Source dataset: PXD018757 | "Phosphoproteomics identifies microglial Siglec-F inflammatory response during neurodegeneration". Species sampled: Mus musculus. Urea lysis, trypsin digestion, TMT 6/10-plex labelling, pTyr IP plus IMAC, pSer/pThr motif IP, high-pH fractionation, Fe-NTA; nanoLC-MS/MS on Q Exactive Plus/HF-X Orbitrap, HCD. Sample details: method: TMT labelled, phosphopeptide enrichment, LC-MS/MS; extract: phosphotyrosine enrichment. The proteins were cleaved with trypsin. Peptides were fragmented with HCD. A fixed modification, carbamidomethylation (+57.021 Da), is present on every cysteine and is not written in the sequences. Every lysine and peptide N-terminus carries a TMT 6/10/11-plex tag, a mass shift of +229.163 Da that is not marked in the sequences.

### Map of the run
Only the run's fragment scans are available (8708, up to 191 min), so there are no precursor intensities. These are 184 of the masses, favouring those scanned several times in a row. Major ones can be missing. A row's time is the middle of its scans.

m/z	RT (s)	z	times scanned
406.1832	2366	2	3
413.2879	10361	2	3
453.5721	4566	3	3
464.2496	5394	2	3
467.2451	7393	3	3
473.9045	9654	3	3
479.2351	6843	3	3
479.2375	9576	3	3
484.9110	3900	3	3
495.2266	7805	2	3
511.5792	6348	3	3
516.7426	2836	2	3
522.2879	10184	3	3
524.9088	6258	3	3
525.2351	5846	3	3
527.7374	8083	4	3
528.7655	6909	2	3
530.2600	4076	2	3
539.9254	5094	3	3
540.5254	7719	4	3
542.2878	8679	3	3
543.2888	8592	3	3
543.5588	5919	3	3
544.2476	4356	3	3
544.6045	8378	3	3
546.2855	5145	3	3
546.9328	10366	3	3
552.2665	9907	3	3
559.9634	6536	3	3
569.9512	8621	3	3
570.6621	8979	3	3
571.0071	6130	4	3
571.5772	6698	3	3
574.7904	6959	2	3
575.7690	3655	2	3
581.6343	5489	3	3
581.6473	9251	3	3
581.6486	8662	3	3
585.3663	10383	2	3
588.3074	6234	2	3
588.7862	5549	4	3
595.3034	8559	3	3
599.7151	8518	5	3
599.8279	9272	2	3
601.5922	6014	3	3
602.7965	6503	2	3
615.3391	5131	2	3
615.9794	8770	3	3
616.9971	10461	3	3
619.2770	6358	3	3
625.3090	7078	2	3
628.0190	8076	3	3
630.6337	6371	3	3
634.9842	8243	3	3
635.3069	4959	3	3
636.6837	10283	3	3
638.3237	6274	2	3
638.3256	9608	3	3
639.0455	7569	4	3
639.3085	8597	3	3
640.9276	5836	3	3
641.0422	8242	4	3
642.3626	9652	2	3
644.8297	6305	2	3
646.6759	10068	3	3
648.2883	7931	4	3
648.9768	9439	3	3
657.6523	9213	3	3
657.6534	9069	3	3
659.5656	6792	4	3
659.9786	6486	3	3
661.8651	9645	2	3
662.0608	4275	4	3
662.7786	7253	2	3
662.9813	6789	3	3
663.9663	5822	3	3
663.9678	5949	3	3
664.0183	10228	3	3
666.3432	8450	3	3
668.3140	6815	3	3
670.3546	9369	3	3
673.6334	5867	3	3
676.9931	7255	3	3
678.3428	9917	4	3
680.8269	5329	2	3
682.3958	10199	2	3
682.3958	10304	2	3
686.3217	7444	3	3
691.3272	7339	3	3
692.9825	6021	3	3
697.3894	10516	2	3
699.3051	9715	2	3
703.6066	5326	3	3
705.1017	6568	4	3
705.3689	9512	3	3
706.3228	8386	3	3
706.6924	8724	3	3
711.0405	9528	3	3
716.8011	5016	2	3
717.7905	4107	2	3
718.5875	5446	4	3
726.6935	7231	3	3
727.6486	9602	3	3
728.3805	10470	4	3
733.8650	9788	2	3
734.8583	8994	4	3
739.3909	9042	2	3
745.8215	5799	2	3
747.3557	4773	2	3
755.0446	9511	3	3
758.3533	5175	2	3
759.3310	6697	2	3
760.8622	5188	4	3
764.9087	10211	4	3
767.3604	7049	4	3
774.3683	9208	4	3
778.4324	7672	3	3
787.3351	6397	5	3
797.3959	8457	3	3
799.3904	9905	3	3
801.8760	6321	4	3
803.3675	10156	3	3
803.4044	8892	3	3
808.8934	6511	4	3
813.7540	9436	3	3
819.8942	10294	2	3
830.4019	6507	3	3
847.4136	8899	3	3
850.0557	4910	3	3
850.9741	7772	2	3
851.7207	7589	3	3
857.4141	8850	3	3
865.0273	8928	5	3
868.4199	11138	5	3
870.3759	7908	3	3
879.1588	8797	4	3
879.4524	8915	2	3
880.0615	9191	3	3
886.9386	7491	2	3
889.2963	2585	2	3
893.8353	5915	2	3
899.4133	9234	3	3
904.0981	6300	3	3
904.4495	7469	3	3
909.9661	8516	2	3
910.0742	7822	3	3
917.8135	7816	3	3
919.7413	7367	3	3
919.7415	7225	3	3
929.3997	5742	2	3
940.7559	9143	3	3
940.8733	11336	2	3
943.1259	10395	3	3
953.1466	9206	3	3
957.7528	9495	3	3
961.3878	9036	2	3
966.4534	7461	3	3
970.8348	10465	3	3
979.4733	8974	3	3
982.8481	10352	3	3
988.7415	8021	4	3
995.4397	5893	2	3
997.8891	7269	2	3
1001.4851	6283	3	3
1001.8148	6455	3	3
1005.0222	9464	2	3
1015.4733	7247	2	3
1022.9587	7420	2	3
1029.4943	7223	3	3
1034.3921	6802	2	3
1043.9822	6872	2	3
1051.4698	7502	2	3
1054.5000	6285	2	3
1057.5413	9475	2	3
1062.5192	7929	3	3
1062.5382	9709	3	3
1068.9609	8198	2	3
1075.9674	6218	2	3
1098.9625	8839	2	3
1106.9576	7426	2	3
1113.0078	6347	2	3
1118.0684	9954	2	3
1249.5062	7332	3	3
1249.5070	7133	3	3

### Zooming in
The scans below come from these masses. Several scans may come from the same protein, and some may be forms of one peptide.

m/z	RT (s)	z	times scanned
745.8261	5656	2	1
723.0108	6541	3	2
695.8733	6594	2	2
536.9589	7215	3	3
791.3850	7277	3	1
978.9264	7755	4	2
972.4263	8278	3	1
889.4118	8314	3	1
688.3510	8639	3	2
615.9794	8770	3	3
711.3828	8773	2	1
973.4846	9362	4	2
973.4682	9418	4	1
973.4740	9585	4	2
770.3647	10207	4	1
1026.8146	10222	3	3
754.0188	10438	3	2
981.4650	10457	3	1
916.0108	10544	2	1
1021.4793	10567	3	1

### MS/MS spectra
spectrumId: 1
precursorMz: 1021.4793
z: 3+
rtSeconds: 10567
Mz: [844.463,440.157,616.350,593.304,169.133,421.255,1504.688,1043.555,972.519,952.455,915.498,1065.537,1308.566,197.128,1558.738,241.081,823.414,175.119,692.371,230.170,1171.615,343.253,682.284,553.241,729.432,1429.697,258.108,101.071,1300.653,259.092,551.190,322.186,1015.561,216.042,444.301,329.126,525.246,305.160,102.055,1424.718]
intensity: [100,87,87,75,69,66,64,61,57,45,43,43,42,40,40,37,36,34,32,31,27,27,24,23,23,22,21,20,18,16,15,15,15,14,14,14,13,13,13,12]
Proposed peptides:
  ITGDLDAGAQEEEPVY[Phospho]IEMVGDVFR - secure, 99%
Annotation:
- 101.071: imm(Q)
- 102.055: imm(E)
- 169.133: internal PV-CO
- 175.119: y1
- 197.128: internal PV
- 216.042: imm(Y(ph))
- 230.170: intact tag
- 241.081: internal EE-H2O
- 258.108: internal QE
- 259.092: internal EE
- 305.160: y2-NH3
- 322.186: y2
- 343.253: b1
- 421.255: y3
- 440.157: internal PVY[Phospho]
- 444.301: b2
- 553.241: internal PVY[Phospho]I
- 593.304: y5
- 616.350: b4
- 682.284: internal PVY[Phospho]IE
- 692.371: y6
- 729.432: b5
- 823.414: y7
- 844.463: b6
- 915.498: b7
- 952.455: y8
- 972.519: b8
- 1015.561: a9
- 1043.555: b9
- 1065.537: y9
- 1171.615: b10
- 1300.653: b11
- 1308.566: y10
- 1429.697: b12
- 1504.688: y12
- 1558.738: b13

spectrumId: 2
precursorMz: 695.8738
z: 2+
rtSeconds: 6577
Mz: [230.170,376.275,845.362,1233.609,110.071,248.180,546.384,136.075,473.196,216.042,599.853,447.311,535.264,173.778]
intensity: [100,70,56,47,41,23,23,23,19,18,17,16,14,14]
Proposed peptides:
  Y[Phospho]GSLDVAK - secure, 98%
Annotation:
- 136.075: imm(Y)
- 216.042: imm(Y(ph))
- 230.170: intact tag
- 376.275: y1
- 447.311: y2
- 473.196: b1
- 546.384: y3
- 845.362: b5

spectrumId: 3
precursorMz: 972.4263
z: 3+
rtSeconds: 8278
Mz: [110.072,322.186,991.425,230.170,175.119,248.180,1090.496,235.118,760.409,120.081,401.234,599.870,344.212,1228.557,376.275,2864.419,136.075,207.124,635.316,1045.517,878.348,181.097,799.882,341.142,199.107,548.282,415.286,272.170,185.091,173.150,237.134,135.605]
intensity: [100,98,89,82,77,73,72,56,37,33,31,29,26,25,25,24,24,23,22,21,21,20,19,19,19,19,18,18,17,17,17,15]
Proposed peptides:
  NVTESSS[Phospho]FSGGDNPHVLY[Phospho]SPEFR - outside chance, 35%
  NVTESS[Phospho]SFSGGDNPHVLY[Phospho]SPEFR - outside chance, 25%
  NVTESSSFS[Phospho]GGDNPHVLY[Phospho]SPEFR - outside chance, 15%
  NVT[Phospho]ESSSFSGGDNPHVLY[Phospho]SPEFR - outside chance, 10%
Annotation, taking the likeliest candidate:
- 110.072: imm(H)
- 120.081: imm(F)
- 136.075: imm(Y)
- 175.119: y1
- 185.091: internal SP
- 207.124: internal PH-CO
- 230.170: intact tag
- 235.118: internal PH
- 237.134: internal HV
- 322.186: y2
- 344.212: b1
- 415.286: a2
- 548.282: y4
- 635.316: y5
- 760.409: b5
- 878.348: y6
- 991.425: y7
- 1090.496: y8

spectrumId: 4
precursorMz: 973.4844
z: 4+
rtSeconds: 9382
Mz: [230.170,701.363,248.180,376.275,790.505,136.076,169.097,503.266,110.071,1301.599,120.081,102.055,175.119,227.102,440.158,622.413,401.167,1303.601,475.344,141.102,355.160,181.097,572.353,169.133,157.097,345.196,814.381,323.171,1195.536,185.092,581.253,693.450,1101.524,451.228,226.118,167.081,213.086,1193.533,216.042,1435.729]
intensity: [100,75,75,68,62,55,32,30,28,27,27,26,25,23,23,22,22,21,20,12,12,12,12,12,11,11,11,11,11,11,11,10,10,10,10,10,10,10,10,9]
Proposed peptides:
  DASPTPSTDAEYPANGSGADRIY[Phospho]DLNIPAFVK - uncertain, 50%
  DASPTPSTDAEY[Phospho]PANGSGADRIYDLNIPAFVK - outside chance, 30%
  DASPTPSTDAEYPANGS[Phospho]GADRIYDLNIPAFVK - outside chance, 5%
Annotation, taking the likeliest candidate:
- 102.055: imm(E)
- 120.081: imm(F)
- 136.076: imm(Y)
- 141.102: internal PA-CO
- 157.097: internal SP-CO
- 167.081: internal SP-H2O
- 169.097: internal PA
- 185.092: internal SP
- 216.042: imm(Y(ph))
- 230.170: intact tag
- 345.196: b1
- 376.275: y1
- 401.167: internal PSTD
- 475.344: y2
- 503.266: b3
- 622.413: y3
- 693.450: y4
- 701.363: b5
- 790.505: y5
- 1101.524: b9
- 1301.599: b11

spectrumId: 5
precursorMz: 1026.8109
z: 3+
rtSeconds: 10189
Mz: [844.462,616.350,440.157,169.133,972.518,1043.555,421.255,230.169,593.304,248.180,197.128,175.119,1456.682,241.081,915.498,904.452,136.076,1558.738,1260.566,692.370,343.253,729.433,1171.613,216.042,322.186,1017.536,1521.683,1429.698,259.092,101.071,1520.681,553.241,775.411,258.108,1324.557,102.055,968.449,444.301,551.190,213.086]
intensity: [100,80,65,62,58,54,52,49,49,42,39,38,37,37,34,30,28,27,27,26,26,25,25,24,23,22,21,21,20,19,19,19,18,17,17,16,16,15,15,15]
Compared with scan 1, the neutral mass is about 15.99 Da heavier. Recurring here: scan 1's b10, b12, b13, y1, y2, y3, y5 and y6. Shifted by that mass: that scan's y8 to 968.449, y10 to 1324.557, y12 to 1520.681.
Proposed peptides:
  ITGDLDAGAQEEEPVY[Phospho]IEM[Oxidation]VGDVFR - secure, 99%
Annotation:
- 101.071: imm(Q)
- 102.055: imm(E)
- 136.076: imm(Y)
- 169.133: internal PV-CO
- 175.119: y1
- 197.128: internal PV
- 216.042: imm(Y(ph))
- 230.169: intact tag
- 241.081: internal EE-H2O
- 258.108: internal QE
- 259.092: internal EE
- 322.186: y2
- 343.253: b1
- 421.255: y3
- 440.157: internal PVY[Phospho]
- 444.301: b2
- 553.241: internal PVY[Phospho]I
- 593.304: y5
- 616.350: b4
- 692.370: y6
- 729.433: b5
- 775.411: y7-CH4SO
- 844.462: b6
- 904.452: y8-CH4SO
- 915.498: b7
- 968.449: y8
- 972.518: b8
- 1017.536: y9-CH4SO
- 1043.555: b9
- 1171.613: b10
- 1260.566: y10-CH4SO
- 1324.557: y10
- 1429.698: b12
- 1456.682: y12-CH4SO
- 1520.681: y12
- 1521.683: y12 isotope
- 1558.738: b13

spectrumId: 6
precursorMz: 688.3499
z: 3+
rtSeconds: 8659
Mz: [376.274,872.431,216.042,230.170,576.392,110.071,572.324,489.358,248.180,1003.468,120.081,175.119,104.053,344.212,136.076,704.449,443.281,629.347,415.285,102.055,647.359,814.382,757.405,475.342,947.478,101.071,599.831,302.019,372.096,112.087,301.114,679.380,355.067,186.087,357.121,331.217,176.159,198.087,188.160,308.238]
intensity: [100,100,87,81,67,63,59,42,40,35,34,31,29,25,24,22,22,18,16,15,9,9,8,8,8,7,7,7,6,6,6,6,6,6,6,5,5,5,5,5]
Proposed peptides:
  NVEGQDMLY[Phospho]QSLK - secure, 99%
Annotation:
- 101.071: imm(Q)
- 102.055: imm(E)
- 104.053: imm(M)
- 136.076: imm(Y)
- 186.087: internal GQ
- 216.042: imm(Y(ph))
- 230.170: intact tag
- 301.114: internal GQD
- 344.212: b1
- 357.121: internal LY[Phospho]
- 372.096: internal Y[Phospho]Q
- 376.274: y1
- 415.285: a2
- 443.281: b2
- 489.358: y2
- 572.324: b3
- 576.392: y3
- 629.347: b4
- 704.449: y4
- 757.405: b5
- 872.431: b6
- 947.478: y5
- 1003.468: b7

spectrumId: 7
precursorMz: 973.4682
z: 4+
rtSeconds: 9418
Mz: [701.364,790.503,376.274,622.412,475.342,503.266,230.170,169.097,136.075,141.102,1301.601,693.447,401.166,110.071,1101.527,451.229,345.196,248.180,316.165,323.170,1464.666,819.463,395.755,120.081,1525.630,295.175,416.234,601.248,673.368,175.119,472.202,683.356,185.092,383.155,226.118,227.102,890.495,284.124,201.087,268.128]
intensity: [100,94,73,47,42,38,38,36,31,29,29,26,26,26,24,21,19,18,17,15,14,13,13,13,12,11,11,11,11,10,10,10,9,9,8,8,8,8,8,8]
Proposed peptides:
  DASPTPSTDAEYPANGSGADRIY[Phospho]DLNIPAFVK - uncertain, 50%
  DASPTPSTDAEYPANGS[Phospho]GADRIYDLNIPAFVK - outside chance, 35%
Annotation, taking the likeliest candidate:
- 120.081: imm(F)
- 136.075: imm(Y)
- 141.102: internal PA-CO
- 169.097: internal PA
- 185.092: internal SP
- 201.087: internal AE
- 230.170: intact tag
- 316.165: internal PAF
- 345.196: b1
- 376.274: y1
- 395.755: y5²⁺
- 401.166: internal PSTD
- 416.234: b2
- 472.202: internal PSTDA
- 475.342: y2
- 503.266: b3
- 601.248: internal PSTDAE
- 622.412: y3
- 673.368: a5
- 683.356: b5-H2O
- 693.447: y4
- 701.364: b5
- 790.503: y5
- 1101.527: b9
- 1301.601: b11
- 1464.666: b12

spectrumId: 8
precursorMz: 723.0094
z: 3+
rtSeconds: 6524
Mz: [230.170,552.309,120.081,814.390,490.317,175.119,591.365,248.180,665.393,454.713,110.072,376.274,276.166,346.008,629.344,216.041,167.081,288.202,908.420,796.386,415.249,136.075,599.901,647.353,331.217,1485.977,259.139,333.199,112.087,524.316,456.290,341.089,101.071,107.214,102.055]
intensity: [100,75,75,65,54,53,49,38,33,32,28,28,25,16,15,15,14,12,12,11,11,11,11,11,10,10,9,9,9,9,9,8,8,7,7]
Proposed peptides:
  QGHIY[Phospho]MEM[Oxidation]NFTNK - uncertain, 55%
  QGHIY[Phospho]M[Oxidation]EMNFTNK - uncertain, 40%
Annotation, taking the likeliest candidate:
- 101.071: imm(Q)
- 102.055: imm(E)
- 110.072: imm(H)
- 120.081: imm(F)
- 136.075: imm(Y)
- 216.041: imm(Y(ph))
- 230.170: intact tag
- 333.199: b4²⁺
- 376.274: y1
- 415.249: b2
- 454.713: b5²⁺
- 490.317: y2
- 524.316: a3
- 552.309: b3
- 591.365: y3
- 665.393: b4
- 908.420: b5

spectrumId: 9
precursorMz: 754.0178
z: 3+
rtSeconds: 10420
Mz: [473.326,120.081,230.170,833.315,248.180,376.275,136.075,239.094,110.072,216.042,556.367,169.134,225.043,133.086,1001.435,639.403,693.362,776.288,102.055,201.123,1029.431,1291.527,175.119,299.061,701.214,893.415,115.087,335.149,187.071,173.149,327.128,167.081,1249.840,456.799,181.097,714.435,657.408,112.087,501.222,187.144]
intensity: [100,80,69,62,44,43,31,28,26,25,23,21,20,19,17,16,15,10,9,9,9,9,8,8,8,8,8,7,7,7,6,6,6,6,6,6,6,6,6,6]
Proposed peptides:
  GMY[Phospho]DGPVFDLTTT[Phospho]PK - probable, 95%
Annotation:
- 120.081: imm(F)
- 136.075: imm(Y)
- 216.042: imm(Y(ph))
- 230.170: intact tag
- 376.275: y1
- 473.326: y2
- 556.367: y3-H3PO4
- 657.408: y4-H3PO4
- 776.288: b4
- 833.315: b5
- 1001.435: a7
- 1029.431: b7
- 1291.527: b9

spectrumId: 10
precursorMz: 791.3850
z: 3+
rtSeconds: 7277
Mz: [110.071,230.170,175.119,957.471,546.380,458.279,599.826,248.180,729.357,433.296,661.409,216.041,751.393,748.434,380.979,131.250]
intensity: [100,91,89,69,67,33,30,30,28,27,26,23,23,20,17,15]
Proposed peptides:
  GESPELDLSY[Phospho]SHSDLGK - favoured, 70%
  GESPELDLSYS[Phospho]HSDLGK - outside chance, 10%
  GESPELDLS[Phospho]YSHSDLGK - outside chance, 10%
Annotation, taking the likeliest candidate:
- 110.071: imm(H)
- 216.041: imm(Y(ph))
- 230.170: intact tag
- 433.296: y2
- 546.380: y3
- 661.409: y4
- 729.357: b5
- 748.434: y5
- 957.471: b7

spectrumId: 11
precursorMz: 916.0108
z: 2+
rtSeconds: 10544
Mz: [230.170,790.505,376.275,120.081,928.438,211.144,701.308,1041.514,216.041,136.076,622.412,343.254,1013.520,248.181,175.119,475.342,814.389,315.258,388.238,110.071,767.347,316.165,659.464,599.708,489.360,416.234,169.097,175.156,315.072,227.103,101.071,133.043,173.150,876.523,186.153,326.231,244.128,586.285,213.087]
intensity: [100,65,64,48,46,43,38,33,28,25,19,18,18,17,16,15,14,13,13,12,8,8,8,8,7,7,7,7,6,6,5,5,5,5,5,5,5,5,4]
Proposed peptides:
  IY[Phospho]DLNIPAFVK - secure, 99%
Annotation:
- 120.081: imm(F)
- 136.076: imm(Y)
- 169.097: internal PA
- 211.144: internal IP
- 216.041: imm(Y(ph))
- 230.170: intact tag
- 315.258: a1
- 316.165: internal PAF
- 343.254: b1
- 376.275: y1
- 475.342: y2
- 586.285: b2
- 622.412: y3
- 701.308: b3
- 790.505: y5
- 814.389: b4
- 928.438: b5
- 1013.520: a6
- 1041.514: b6

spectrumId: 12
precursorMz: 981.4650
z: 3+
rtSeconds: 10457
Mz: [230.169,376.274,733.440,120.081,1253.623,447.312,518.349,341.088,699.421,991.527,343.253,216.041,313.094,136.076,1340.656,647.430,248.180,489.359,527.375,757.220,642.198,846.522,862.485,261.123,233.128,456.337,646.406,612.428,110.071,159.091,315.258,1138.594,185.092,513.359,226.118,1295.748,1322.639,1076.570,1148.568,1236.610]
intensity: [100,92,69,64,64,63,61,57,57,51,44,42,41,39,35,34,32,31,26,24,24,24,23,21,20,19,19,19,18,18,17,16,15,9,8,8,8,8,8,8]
Proposed peptides:
  ILAGDYEFDSPY[Phospho]WDDISQAAK - secure, 98%
Annotation:
- 120.081: imm(F)
- 136.076: imm(Y)
- 159.091: imm(W)
- 185.092: internal SP
- 216.041: imm(Y(ph))
- 230.169: intact tag
- 313.094: internal PY[Phospho]-CO
- 315.258: a1
- 341.088: internal PY[Phospho]
- 343.253: b1
- 376.274: y1
- 447.312: y2
- 456.337: b2
- 518.349: y3
- 527.375: b3
- 642.198: internal PY[Phospho]WD
- 646.406: y4
- 699.421: b5
- 733.440: y5
- 757.220: internal PY[Phospho]WDD
- 846.522: y6
- 862.485: b6
- 991.527: b7
- 1076.570: y8
- 1138.594: b8
- 1253.623: b9
- 1322.639: b10-H2O
- 1340.656: b10

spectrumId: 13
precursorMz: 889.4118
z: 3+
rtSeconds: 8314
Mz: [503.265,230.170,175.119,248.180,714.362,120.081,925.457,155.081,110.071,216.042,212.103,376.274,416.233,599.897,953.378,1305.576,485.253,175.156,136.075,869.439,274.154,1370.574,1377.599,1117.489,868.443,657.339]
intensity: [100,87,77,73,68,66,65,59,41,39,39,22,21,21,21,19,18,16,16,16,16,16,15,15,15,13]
Proposed peptides:
  DASPGGPGGPGFASTDISM[Oxidation]Y[Phospho]TLSR - favoured, 70%
  DASPGGPGGPGFASTDISM[Oxidation]YT[Phospho]LSR - outside chance, 5%
  DASPGGPGGPGFASTDIS[Phospho]M[Oxidation]YTLSR - outside chance, 5%
  DASPGGPGGPGFASTDISM[Oxidation]YTLS[Phospho]R - outside chance, 5%
Annotation, taking the likeliest candidate:
- 120.081: imm(F)
- 136.075: imm(Y)
- 155.081: internal PG
- 175.119: y1
- 212.103: internal PGG
- 216.042: imm(Y(ph))
- 230.170: intact tag
- 416.233: b2
- 485.253: b3-H2O
- 503.265: b3
- 657.339: b5
- 714.362: b6
- 868.443: b8
- 869.439: b8 isotope
- 925.457: b9
- 953.378: y7
- 1117.489: y9-CH4SO
- 1305.576: y11-CH4SO

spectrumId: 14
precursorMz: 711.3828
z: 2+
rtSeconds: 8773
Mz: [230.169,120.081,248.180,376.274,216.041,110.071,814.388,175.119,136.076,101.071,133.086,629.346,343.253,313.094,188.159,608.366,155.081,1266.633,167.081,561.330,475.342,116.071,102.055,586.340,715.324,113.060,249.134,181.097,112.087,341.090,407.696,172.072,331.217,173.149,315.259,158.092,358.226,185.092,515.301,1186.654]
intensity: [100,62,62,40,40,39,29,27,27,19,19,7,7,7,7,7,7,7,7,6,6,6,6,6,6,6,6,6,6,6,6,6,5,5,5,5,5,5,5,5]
Proposed peptides:
  LY[Phospho]EVMTK - probable, 95%
Annotation:
- 102.055: imm(E)
- 136.076: imm(Y)
- 216.041: imm(Y(ph))
- 230.169: intact tag
- 315.259: a1
- 343.253: b1
- 376.274: y1
- 608.366: y3
- 715.324: b3
- 814.388: b4

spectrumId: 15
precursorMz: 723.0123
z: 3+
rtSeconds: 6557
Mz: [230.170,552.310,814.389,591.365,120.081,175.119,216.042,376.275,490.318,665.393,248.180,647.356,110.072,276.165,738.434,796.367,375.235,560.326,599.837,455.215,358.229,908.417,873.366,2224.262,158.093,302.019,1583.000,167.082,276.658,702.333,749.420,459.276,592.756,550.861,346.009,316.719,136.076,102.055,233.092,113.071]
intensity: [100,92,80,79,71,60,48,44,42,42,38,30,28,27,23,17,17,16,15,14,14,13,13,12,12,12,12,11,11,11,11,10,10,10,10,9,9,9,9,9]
Proposed peptides:
  QGHIY[Phospho]M[Oxidation]EMNFTNK - probable, 85%
  QGHIY[Phospho]MEM[Oxidation]NFTNK - outside chance, 15%
Annotation, taking the likeliest candidate:
- 102.055: imm(E)
- 110.072: imm(H)
- 120.081: imm(F)
- 136.076: imm(Y)
- 216.042: imm(Y(ph))
- 230.170: intact tag
- 276.658: b3²⁺
- 358.229: b1
- 376.275: y1
- 490.318: y2
- 552.310: b3
- 591.365: y3
- 592.756: b7²⁺
- 665.393: b4
- 738.434: y4
- 908.417: b5

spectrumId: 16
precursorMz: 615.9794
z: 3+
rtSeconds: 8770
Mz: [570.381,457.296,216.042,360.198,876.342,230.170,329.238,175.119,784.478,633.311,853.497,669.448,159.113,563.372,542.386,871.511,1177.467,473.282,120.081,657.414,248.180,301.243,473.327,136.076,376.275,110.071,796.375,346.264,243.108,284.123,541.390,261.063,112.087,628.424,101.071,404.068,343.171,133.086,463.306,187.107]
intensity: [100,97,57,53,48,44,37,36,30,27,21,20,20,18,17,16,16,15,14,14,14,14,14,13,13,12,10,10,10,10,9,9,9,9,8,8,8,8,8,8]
Proposed peptides:
  VQLVDSVY[Phospho]CIGQR - secure, 99%
Annotation:
- 101.071: imm(Q)
- 112.087: imm(R-NH3)
- 136.076: imm(Y)
- 159.113: internal SV-CO
- 175.119: y1
- 187.107: internal SV
- 216.042: imm(Y(ph))
- 230.170: intact tag
- 301.243: a1
- 329.238: b1
- 343.171: y3-NH3
- 360.198: y3
- 404.068: internal Y[Phospho]C
- 457.296: b2
- 473.282: y4
- 542.386: a3
- 570.381: b3
- 633.311: y5
- 669.448: b4
- 784.478: b5
- 853.497: b6-H2O
- 871.511: b6
- 876.342: y6
- 1177.467: y9

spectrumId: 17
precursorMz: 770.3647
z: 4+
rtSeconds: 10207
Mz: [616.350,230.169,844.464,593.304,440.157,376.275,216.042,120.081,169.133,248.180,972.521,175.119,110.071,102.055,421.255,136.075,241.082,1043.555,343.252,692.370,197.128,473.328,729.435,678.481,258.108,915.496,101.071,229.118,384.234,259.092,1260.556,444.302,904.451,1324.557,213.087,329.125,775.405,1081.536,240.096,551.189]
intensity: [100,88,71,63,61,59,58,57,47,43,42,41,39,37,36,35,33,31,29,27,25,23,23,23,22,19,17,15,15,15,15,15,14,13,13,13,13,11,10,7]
Same neutral mass as scan 5, in a different charge state and at about the same time. Shared peaks include that scan's b7, b8, b9, y1, y3, y5, y6 and y10.
Proposed peptides:
  ITGDLDAGAQEEEPVY[Phospho]IEM[Oxidation]VGDVFR - secure, 99%
Annotation:
- 101.071: imm(Q)
- 102.055: imm(E)
- 120.081: imm(F)
- 136.075: imm(Y)
- 169.133: internal PV-CO
- 175.119: y1
- 197.128: internal PV
- 216.042: imm(Y(ph))
- 229.118: internal DL
- 230.169: intact tag
- 240.096: internal QE-H2O
- 241.082: internal EE-H2O
- 258.108: internal QE
- 259.092: internal EE
- 343.252: b1
- 421.255: y3
- 440.157: internal PVY[Phospho]
- 444.302: b2
- 473.328: a3
- 593.304: y5
- 616.350: b4
- 692.370: y6
- 729.435: b5
- 775.405: y7-CH4SO
- 844.464: b6
- 904.451: y8-CH4SO
- 915.496: b7
- 972.521: b8
- 1043.555: b9
- 1081.536: y9
- 1260.556: y10-CH4SO
- 1324.557: y10

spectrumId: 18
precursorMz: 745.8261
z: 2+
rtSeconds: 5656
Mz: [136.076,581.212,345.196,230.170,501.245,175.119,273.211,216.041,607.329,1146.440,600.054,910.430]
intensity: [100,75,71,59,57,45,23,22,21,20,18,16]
Proposed peptides:
  DVYSTDYY[Phospho]R - favoured, 65%
  DVYSTDY[Phospho]YR - outside chance, 30%
Annotation, taking the likeliest candidate:
- 136.076: imm(Y)
- 175.119: y1
- 216.041: imm(Y(ph))
- 230.170: intact tag
- 345.196: b1
- 581.212: y3
- 607.329: b3
- 910.430: b6
- 1146.440: y8

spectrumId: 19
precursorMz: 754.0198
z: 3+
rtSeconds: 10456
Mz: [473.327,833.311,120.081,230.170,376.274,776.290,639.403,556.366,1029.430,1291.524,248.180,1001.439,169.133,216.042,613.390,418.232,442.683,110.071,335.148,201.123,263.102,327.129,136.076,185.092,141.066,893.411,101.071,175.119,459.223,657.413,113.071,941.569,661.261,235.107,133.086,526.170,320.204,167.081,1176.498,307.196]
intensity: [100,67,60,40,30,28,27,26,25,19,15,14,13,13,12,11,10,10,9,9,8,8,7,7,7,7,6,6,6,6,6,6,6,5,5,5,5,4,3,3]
Same precursor as scan 9. Shared peaks include that scan's b4, b5, b7, b9, y1 and y2.
Proposed peptides:
  GMY[Phospho]DGPVFDLTTT[Phospho]PK - probable, 95%
Annotation:
- 120.081: imm(F)
- 136.076: imm(Y)
- 216.042: imm(Y(ph))
- 230.170: intact tag
- 235.107: internal FD-CO
- 263.102: internal FD
- 376.274: y1
- 418.232: b2
- 459.223: internal PVFD
- 473.327: y2
- 556.366: y3-H3PO4
- 657.413: y4-H3PO4
- 661.261: b3
- 776.290: b4
- 833.311: b5
- 1001.439: a7
- 1029.430: b7
- 1176.498: b8
- 1291.524: b9

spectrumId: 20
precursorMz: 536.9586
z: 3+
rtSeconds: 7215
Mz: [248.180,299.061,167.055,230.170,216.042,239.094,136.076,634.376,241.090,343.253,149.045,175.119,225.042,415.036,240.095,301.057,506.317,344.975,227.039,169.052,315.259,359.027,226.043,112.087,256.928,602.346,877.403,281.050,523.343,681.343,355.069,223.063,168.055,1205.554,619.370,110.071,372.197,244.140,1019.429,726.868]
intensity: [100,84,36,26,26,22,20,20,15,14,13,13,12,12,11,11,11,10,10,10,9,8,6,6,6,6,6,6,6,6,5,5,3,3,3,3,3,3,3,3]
Proposed peptides:
  LYQT[Phospho]FKDR - uncertain, 45%
Annotation:
- 112.087: imm(R-NH3)
- 136.076: imm(Y)
- 175.119: y1
- 230.170: intact tag
- 315.259: a1
- 343.253: b1
- 506.317: b2
- 634.376: b3

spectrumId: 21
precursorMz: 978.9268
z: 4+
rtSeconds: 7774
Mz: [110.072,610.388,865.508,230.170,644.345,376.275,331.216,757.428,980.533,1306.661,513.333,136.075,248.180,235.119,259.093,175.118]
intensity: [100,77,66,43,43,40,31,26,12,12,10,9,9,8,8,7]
Proposed peptides:
  TPSELHNDNFS[Phospho]LS[Phospho]TIAEGS[Phospho]HPNDDPSAPHK - outside chance, 25%
  TPSELHNDNFS[Phospho]LS[Phospho]T[Phospho]IAEGSHPNDDPSAPHK - outside chance, 20%
  TPSELHNDNFS[Phospho]LST[Phospho]IAEGS[Phospho]HPNDDPSAPHK - outside chance, 20%
  TPSELHNDNFSLS[Phospho]T[Phospho]IAEGS[Phospho]HPNDDPSAPHK - outside chance, 20%
Annotation, taking the likeliest candidate:
- 110.072: imm(H)
- 230.170: intact tag
- 235.119: internal HP
- 331.216: b1
- 376.275: y1
- 513.333: y2
- 610.388: y3
- 644.345: b4
- 757.428: b5
- 865.508: y6
- 980.533: y7
- 1306.661: y10

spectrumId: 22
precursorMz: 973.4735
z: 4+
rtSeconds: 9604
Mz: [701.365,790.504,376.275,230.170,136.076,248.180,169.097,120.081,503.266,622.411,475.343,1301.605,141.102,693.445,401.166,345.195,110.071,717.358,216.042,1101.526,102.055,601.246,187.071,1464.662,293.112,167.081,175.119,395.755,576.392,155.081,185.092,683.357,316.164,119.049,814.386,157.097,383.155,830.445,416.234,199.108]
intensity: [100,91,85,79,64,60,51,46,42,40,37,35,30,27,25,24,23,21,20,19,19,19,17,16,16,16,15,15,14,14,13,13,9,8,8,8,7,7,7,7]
Against scan 11, this peptide measures about 2059.86 Da heavier. Shared peaks include that scan's y1, y2, y3 and y5.
Proposed peptides:
  DASPTPSTDAEYPANGSGADRIY[Phospho]DLNIPAFVK - uncertain, 60%
  DASPTPSTDAEYPANGS[Phospho]GADRIYDLNIPAFVK - outside chance, 25%
Annotation, taking the likeliest candidate:
- 102.055: imm(E)
- 120.081: imm(F)
- 136.076: imm(Y)
- 141.102: internal PA-CO
- 157.097: internal SP-CO
- 167.081: internal SP-H2O
- 169.097: internal PA
- 185.092: internal SP
- 187.071: internal DA
- 199.108: internal PT
- 216.042: imm(Y(ph))
- 230.170: intact tag
- 293.112: internal EY
- 316.164: internal PAF
- 345.195: b1
- 376.275: y1
- 395.755: y5²⁺
- 401.166: internal PSTD
- 416.234: b2
- 475.343: y2
- 503.266: b3
- 601.246: internal PSTDAE
- 622.411: y3
- 683.357: b5-H2O
- 693.445: y4
- 701.365: b5
- 790.504: y5
- 1101.526: b9
- 1301.605: b11
- 1464.662: b12

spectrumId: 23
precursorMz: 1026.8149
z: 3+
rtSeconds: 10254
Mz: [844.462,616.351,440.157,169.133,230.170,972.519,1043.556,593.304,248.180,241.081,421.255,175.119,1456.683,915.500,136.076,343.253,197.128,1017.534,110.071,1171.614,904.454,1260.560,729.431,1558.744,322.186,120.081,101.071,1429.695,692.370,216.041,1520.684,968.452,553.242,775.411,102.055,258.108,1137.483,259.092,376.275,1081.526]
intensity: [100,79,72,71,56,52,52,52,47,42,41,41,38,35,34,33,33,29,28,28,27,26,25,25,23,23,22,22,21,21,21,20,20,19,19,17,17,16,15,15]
Same neutral mass as scan 17, at another charge. Recurring here: scan 17's b7, b8, b9, y1, y3, y5, y6 and y9.
Proposed peptides:
  ITGDLDAGAQEEEPVY[Phospho]IEM[Oxidation]VGDVFR - secure, 99%
Annotation:
- 101.071: imm(Q)
- 102.055: imm(E)
- 120.081: imm(F)
- 136.076: imm(Y)
- 169.133: internal PV-CO
- 175.119: y1
- 197.128: internal PV
- 216.041: imm(Y(ph))
- 230.170: intact tag
- 241.081: internal EE-H2O
- 258.108: internal QE
- 259.092: internal EE
- 322.186: y2
- 343.253: b1
- 421.255: y3
- 440.157: internal PVY[Phospho]
- 553.242: internal PVY[Phospho]I
- 593.304: y5
- 616.351: b4
- 692.370: y6
- 729.431: b5
- 775.411: y7-CH4SO
- 844.462: b6
- 904.454: y8-CH4SO
- 915.500: b7
- 968.452: y8
- 972.519: b8
- 1017.534: y9-CH4SO
- 1043.556: b9
- 1081.526: y9
- 1171.614: b10
- 1260.560: y10-CH4SO
- 1429.695: b12
- 1456.683: y12-CH4SO
- 1520.684: y12
- 1558.744: b13

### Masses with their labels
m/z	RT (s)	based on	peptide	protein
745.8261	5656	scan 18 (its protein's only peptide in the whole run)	DVYSTDYY[Phospho]R (site uncertain)	Ntrk2 (or a close relative) (rests on one peptide)
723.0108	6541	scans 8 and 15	QGHIY[Phospho]M[Oxidation]EMNFTNK (site uncertain)	Ap2b1
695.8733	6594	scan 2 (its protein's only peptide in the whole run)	Y[Phospho]GSLDVAK	Ank2 (rests on one peptide)
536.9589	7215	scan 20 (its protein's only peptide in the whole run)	LYQT[Phospho]FKDR (only a guess)	Ofd1, if the peptide is right (rests on one peptide)
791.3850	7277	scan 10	GESPELDLSY[Phospho]SHSDLGK (site uncertain)	Mag
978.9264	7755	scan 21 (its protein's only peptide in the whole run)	TPSELHNDNFS[Phospho]LS[Phospho]TIAEGS[Phospho]HPNDDPSAPHK (site uncertain)	Cspg5 (rests on one peptide)
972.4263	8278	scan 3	NVTESSS[Phospho]FSGGDNPHVLY[Phospho]SPEFR (site uncertain)	Mag
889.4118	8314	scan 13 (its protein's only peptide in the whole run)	DASPGGPGGPGFASTDISM[Oxidation]Y[Phospho]TLSR (site uncertain)	Cacng8 (rests on one peptide)
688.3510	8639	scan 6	NVEGQDMLY[Phospho]QSLK	Ap2b1 (or a close relative)
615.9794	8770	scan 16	VQLVDSVY[Phospho]CIGQR	Nck2
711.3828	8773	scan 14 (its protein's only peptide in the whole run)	LY[Phospho]EVMTK	Amph (rests on one peptide)
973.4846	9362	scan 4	DASPTPSTDAEYPANGSGADRIY[Phospho]DLNIPAFVK (site uncertain)	Nck2
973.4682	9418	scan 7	DASPTPSTDAEYPANGSGADRIY[Phospho]DLNIPAFVK (site uncertain)	Nck2
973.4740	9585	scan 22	DASPTPSTDAEYPANGSGADRIY[Phospho]DLNIPAFVK (site uncertain)	Nck2
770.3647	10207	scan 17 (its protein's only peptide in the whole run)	ITGDLDAGAQEEEPVY[Phospho]IEM[Oxidation]VGDVFR	Nyap1 (rests on one peptide)
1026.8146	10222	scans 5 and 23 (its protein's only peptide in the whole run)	ITGDLDAGAQEEEPVY[Phospho]IEM[Oxidation]VGDVFR	Nyap1 (rests on one peptide)
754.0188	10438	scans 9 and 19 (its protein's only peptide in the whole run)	GMY[Phospho]DGPVFDLTTT[Phospho]PK	Dpysl3 (rests on one peptide)
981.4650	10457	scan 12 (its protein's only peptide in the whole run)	ILAGDYEFDSPY[Phospho]WDDISQAAK	Camkv (rests on one peptide)
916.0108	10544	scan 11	IY[Phospho]DLNIPAFVK	Nck2
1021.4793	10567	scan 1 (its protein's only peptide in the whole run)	ITGDLDAGAQEEEPVY[Phospho]IEMVGDVFR	Nyap1 (rests on one peptide)

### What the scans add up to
- Scans 3 and 10: 2 peptides of Myelin-associated glycoprotein (Mag, P20917). These scans cover residues 541-563 and 589-605 of its 627 residues.
- Scans 4, 7, 11, 16 and 22: 3 peptides of Cytoplasmic protein NCK2 (Nck2, O55033). These scans cover residues 88-119 and 335-347 of its 380 residues.
- Scans 6, 8 and 15: 2 peptides of AP-2 complex subunit beta (Ap2b1, Q9DBG3). These scans cover residues 733-745 and 880-892 of its 937 residues. 1 of the peptides could also come from a close relative.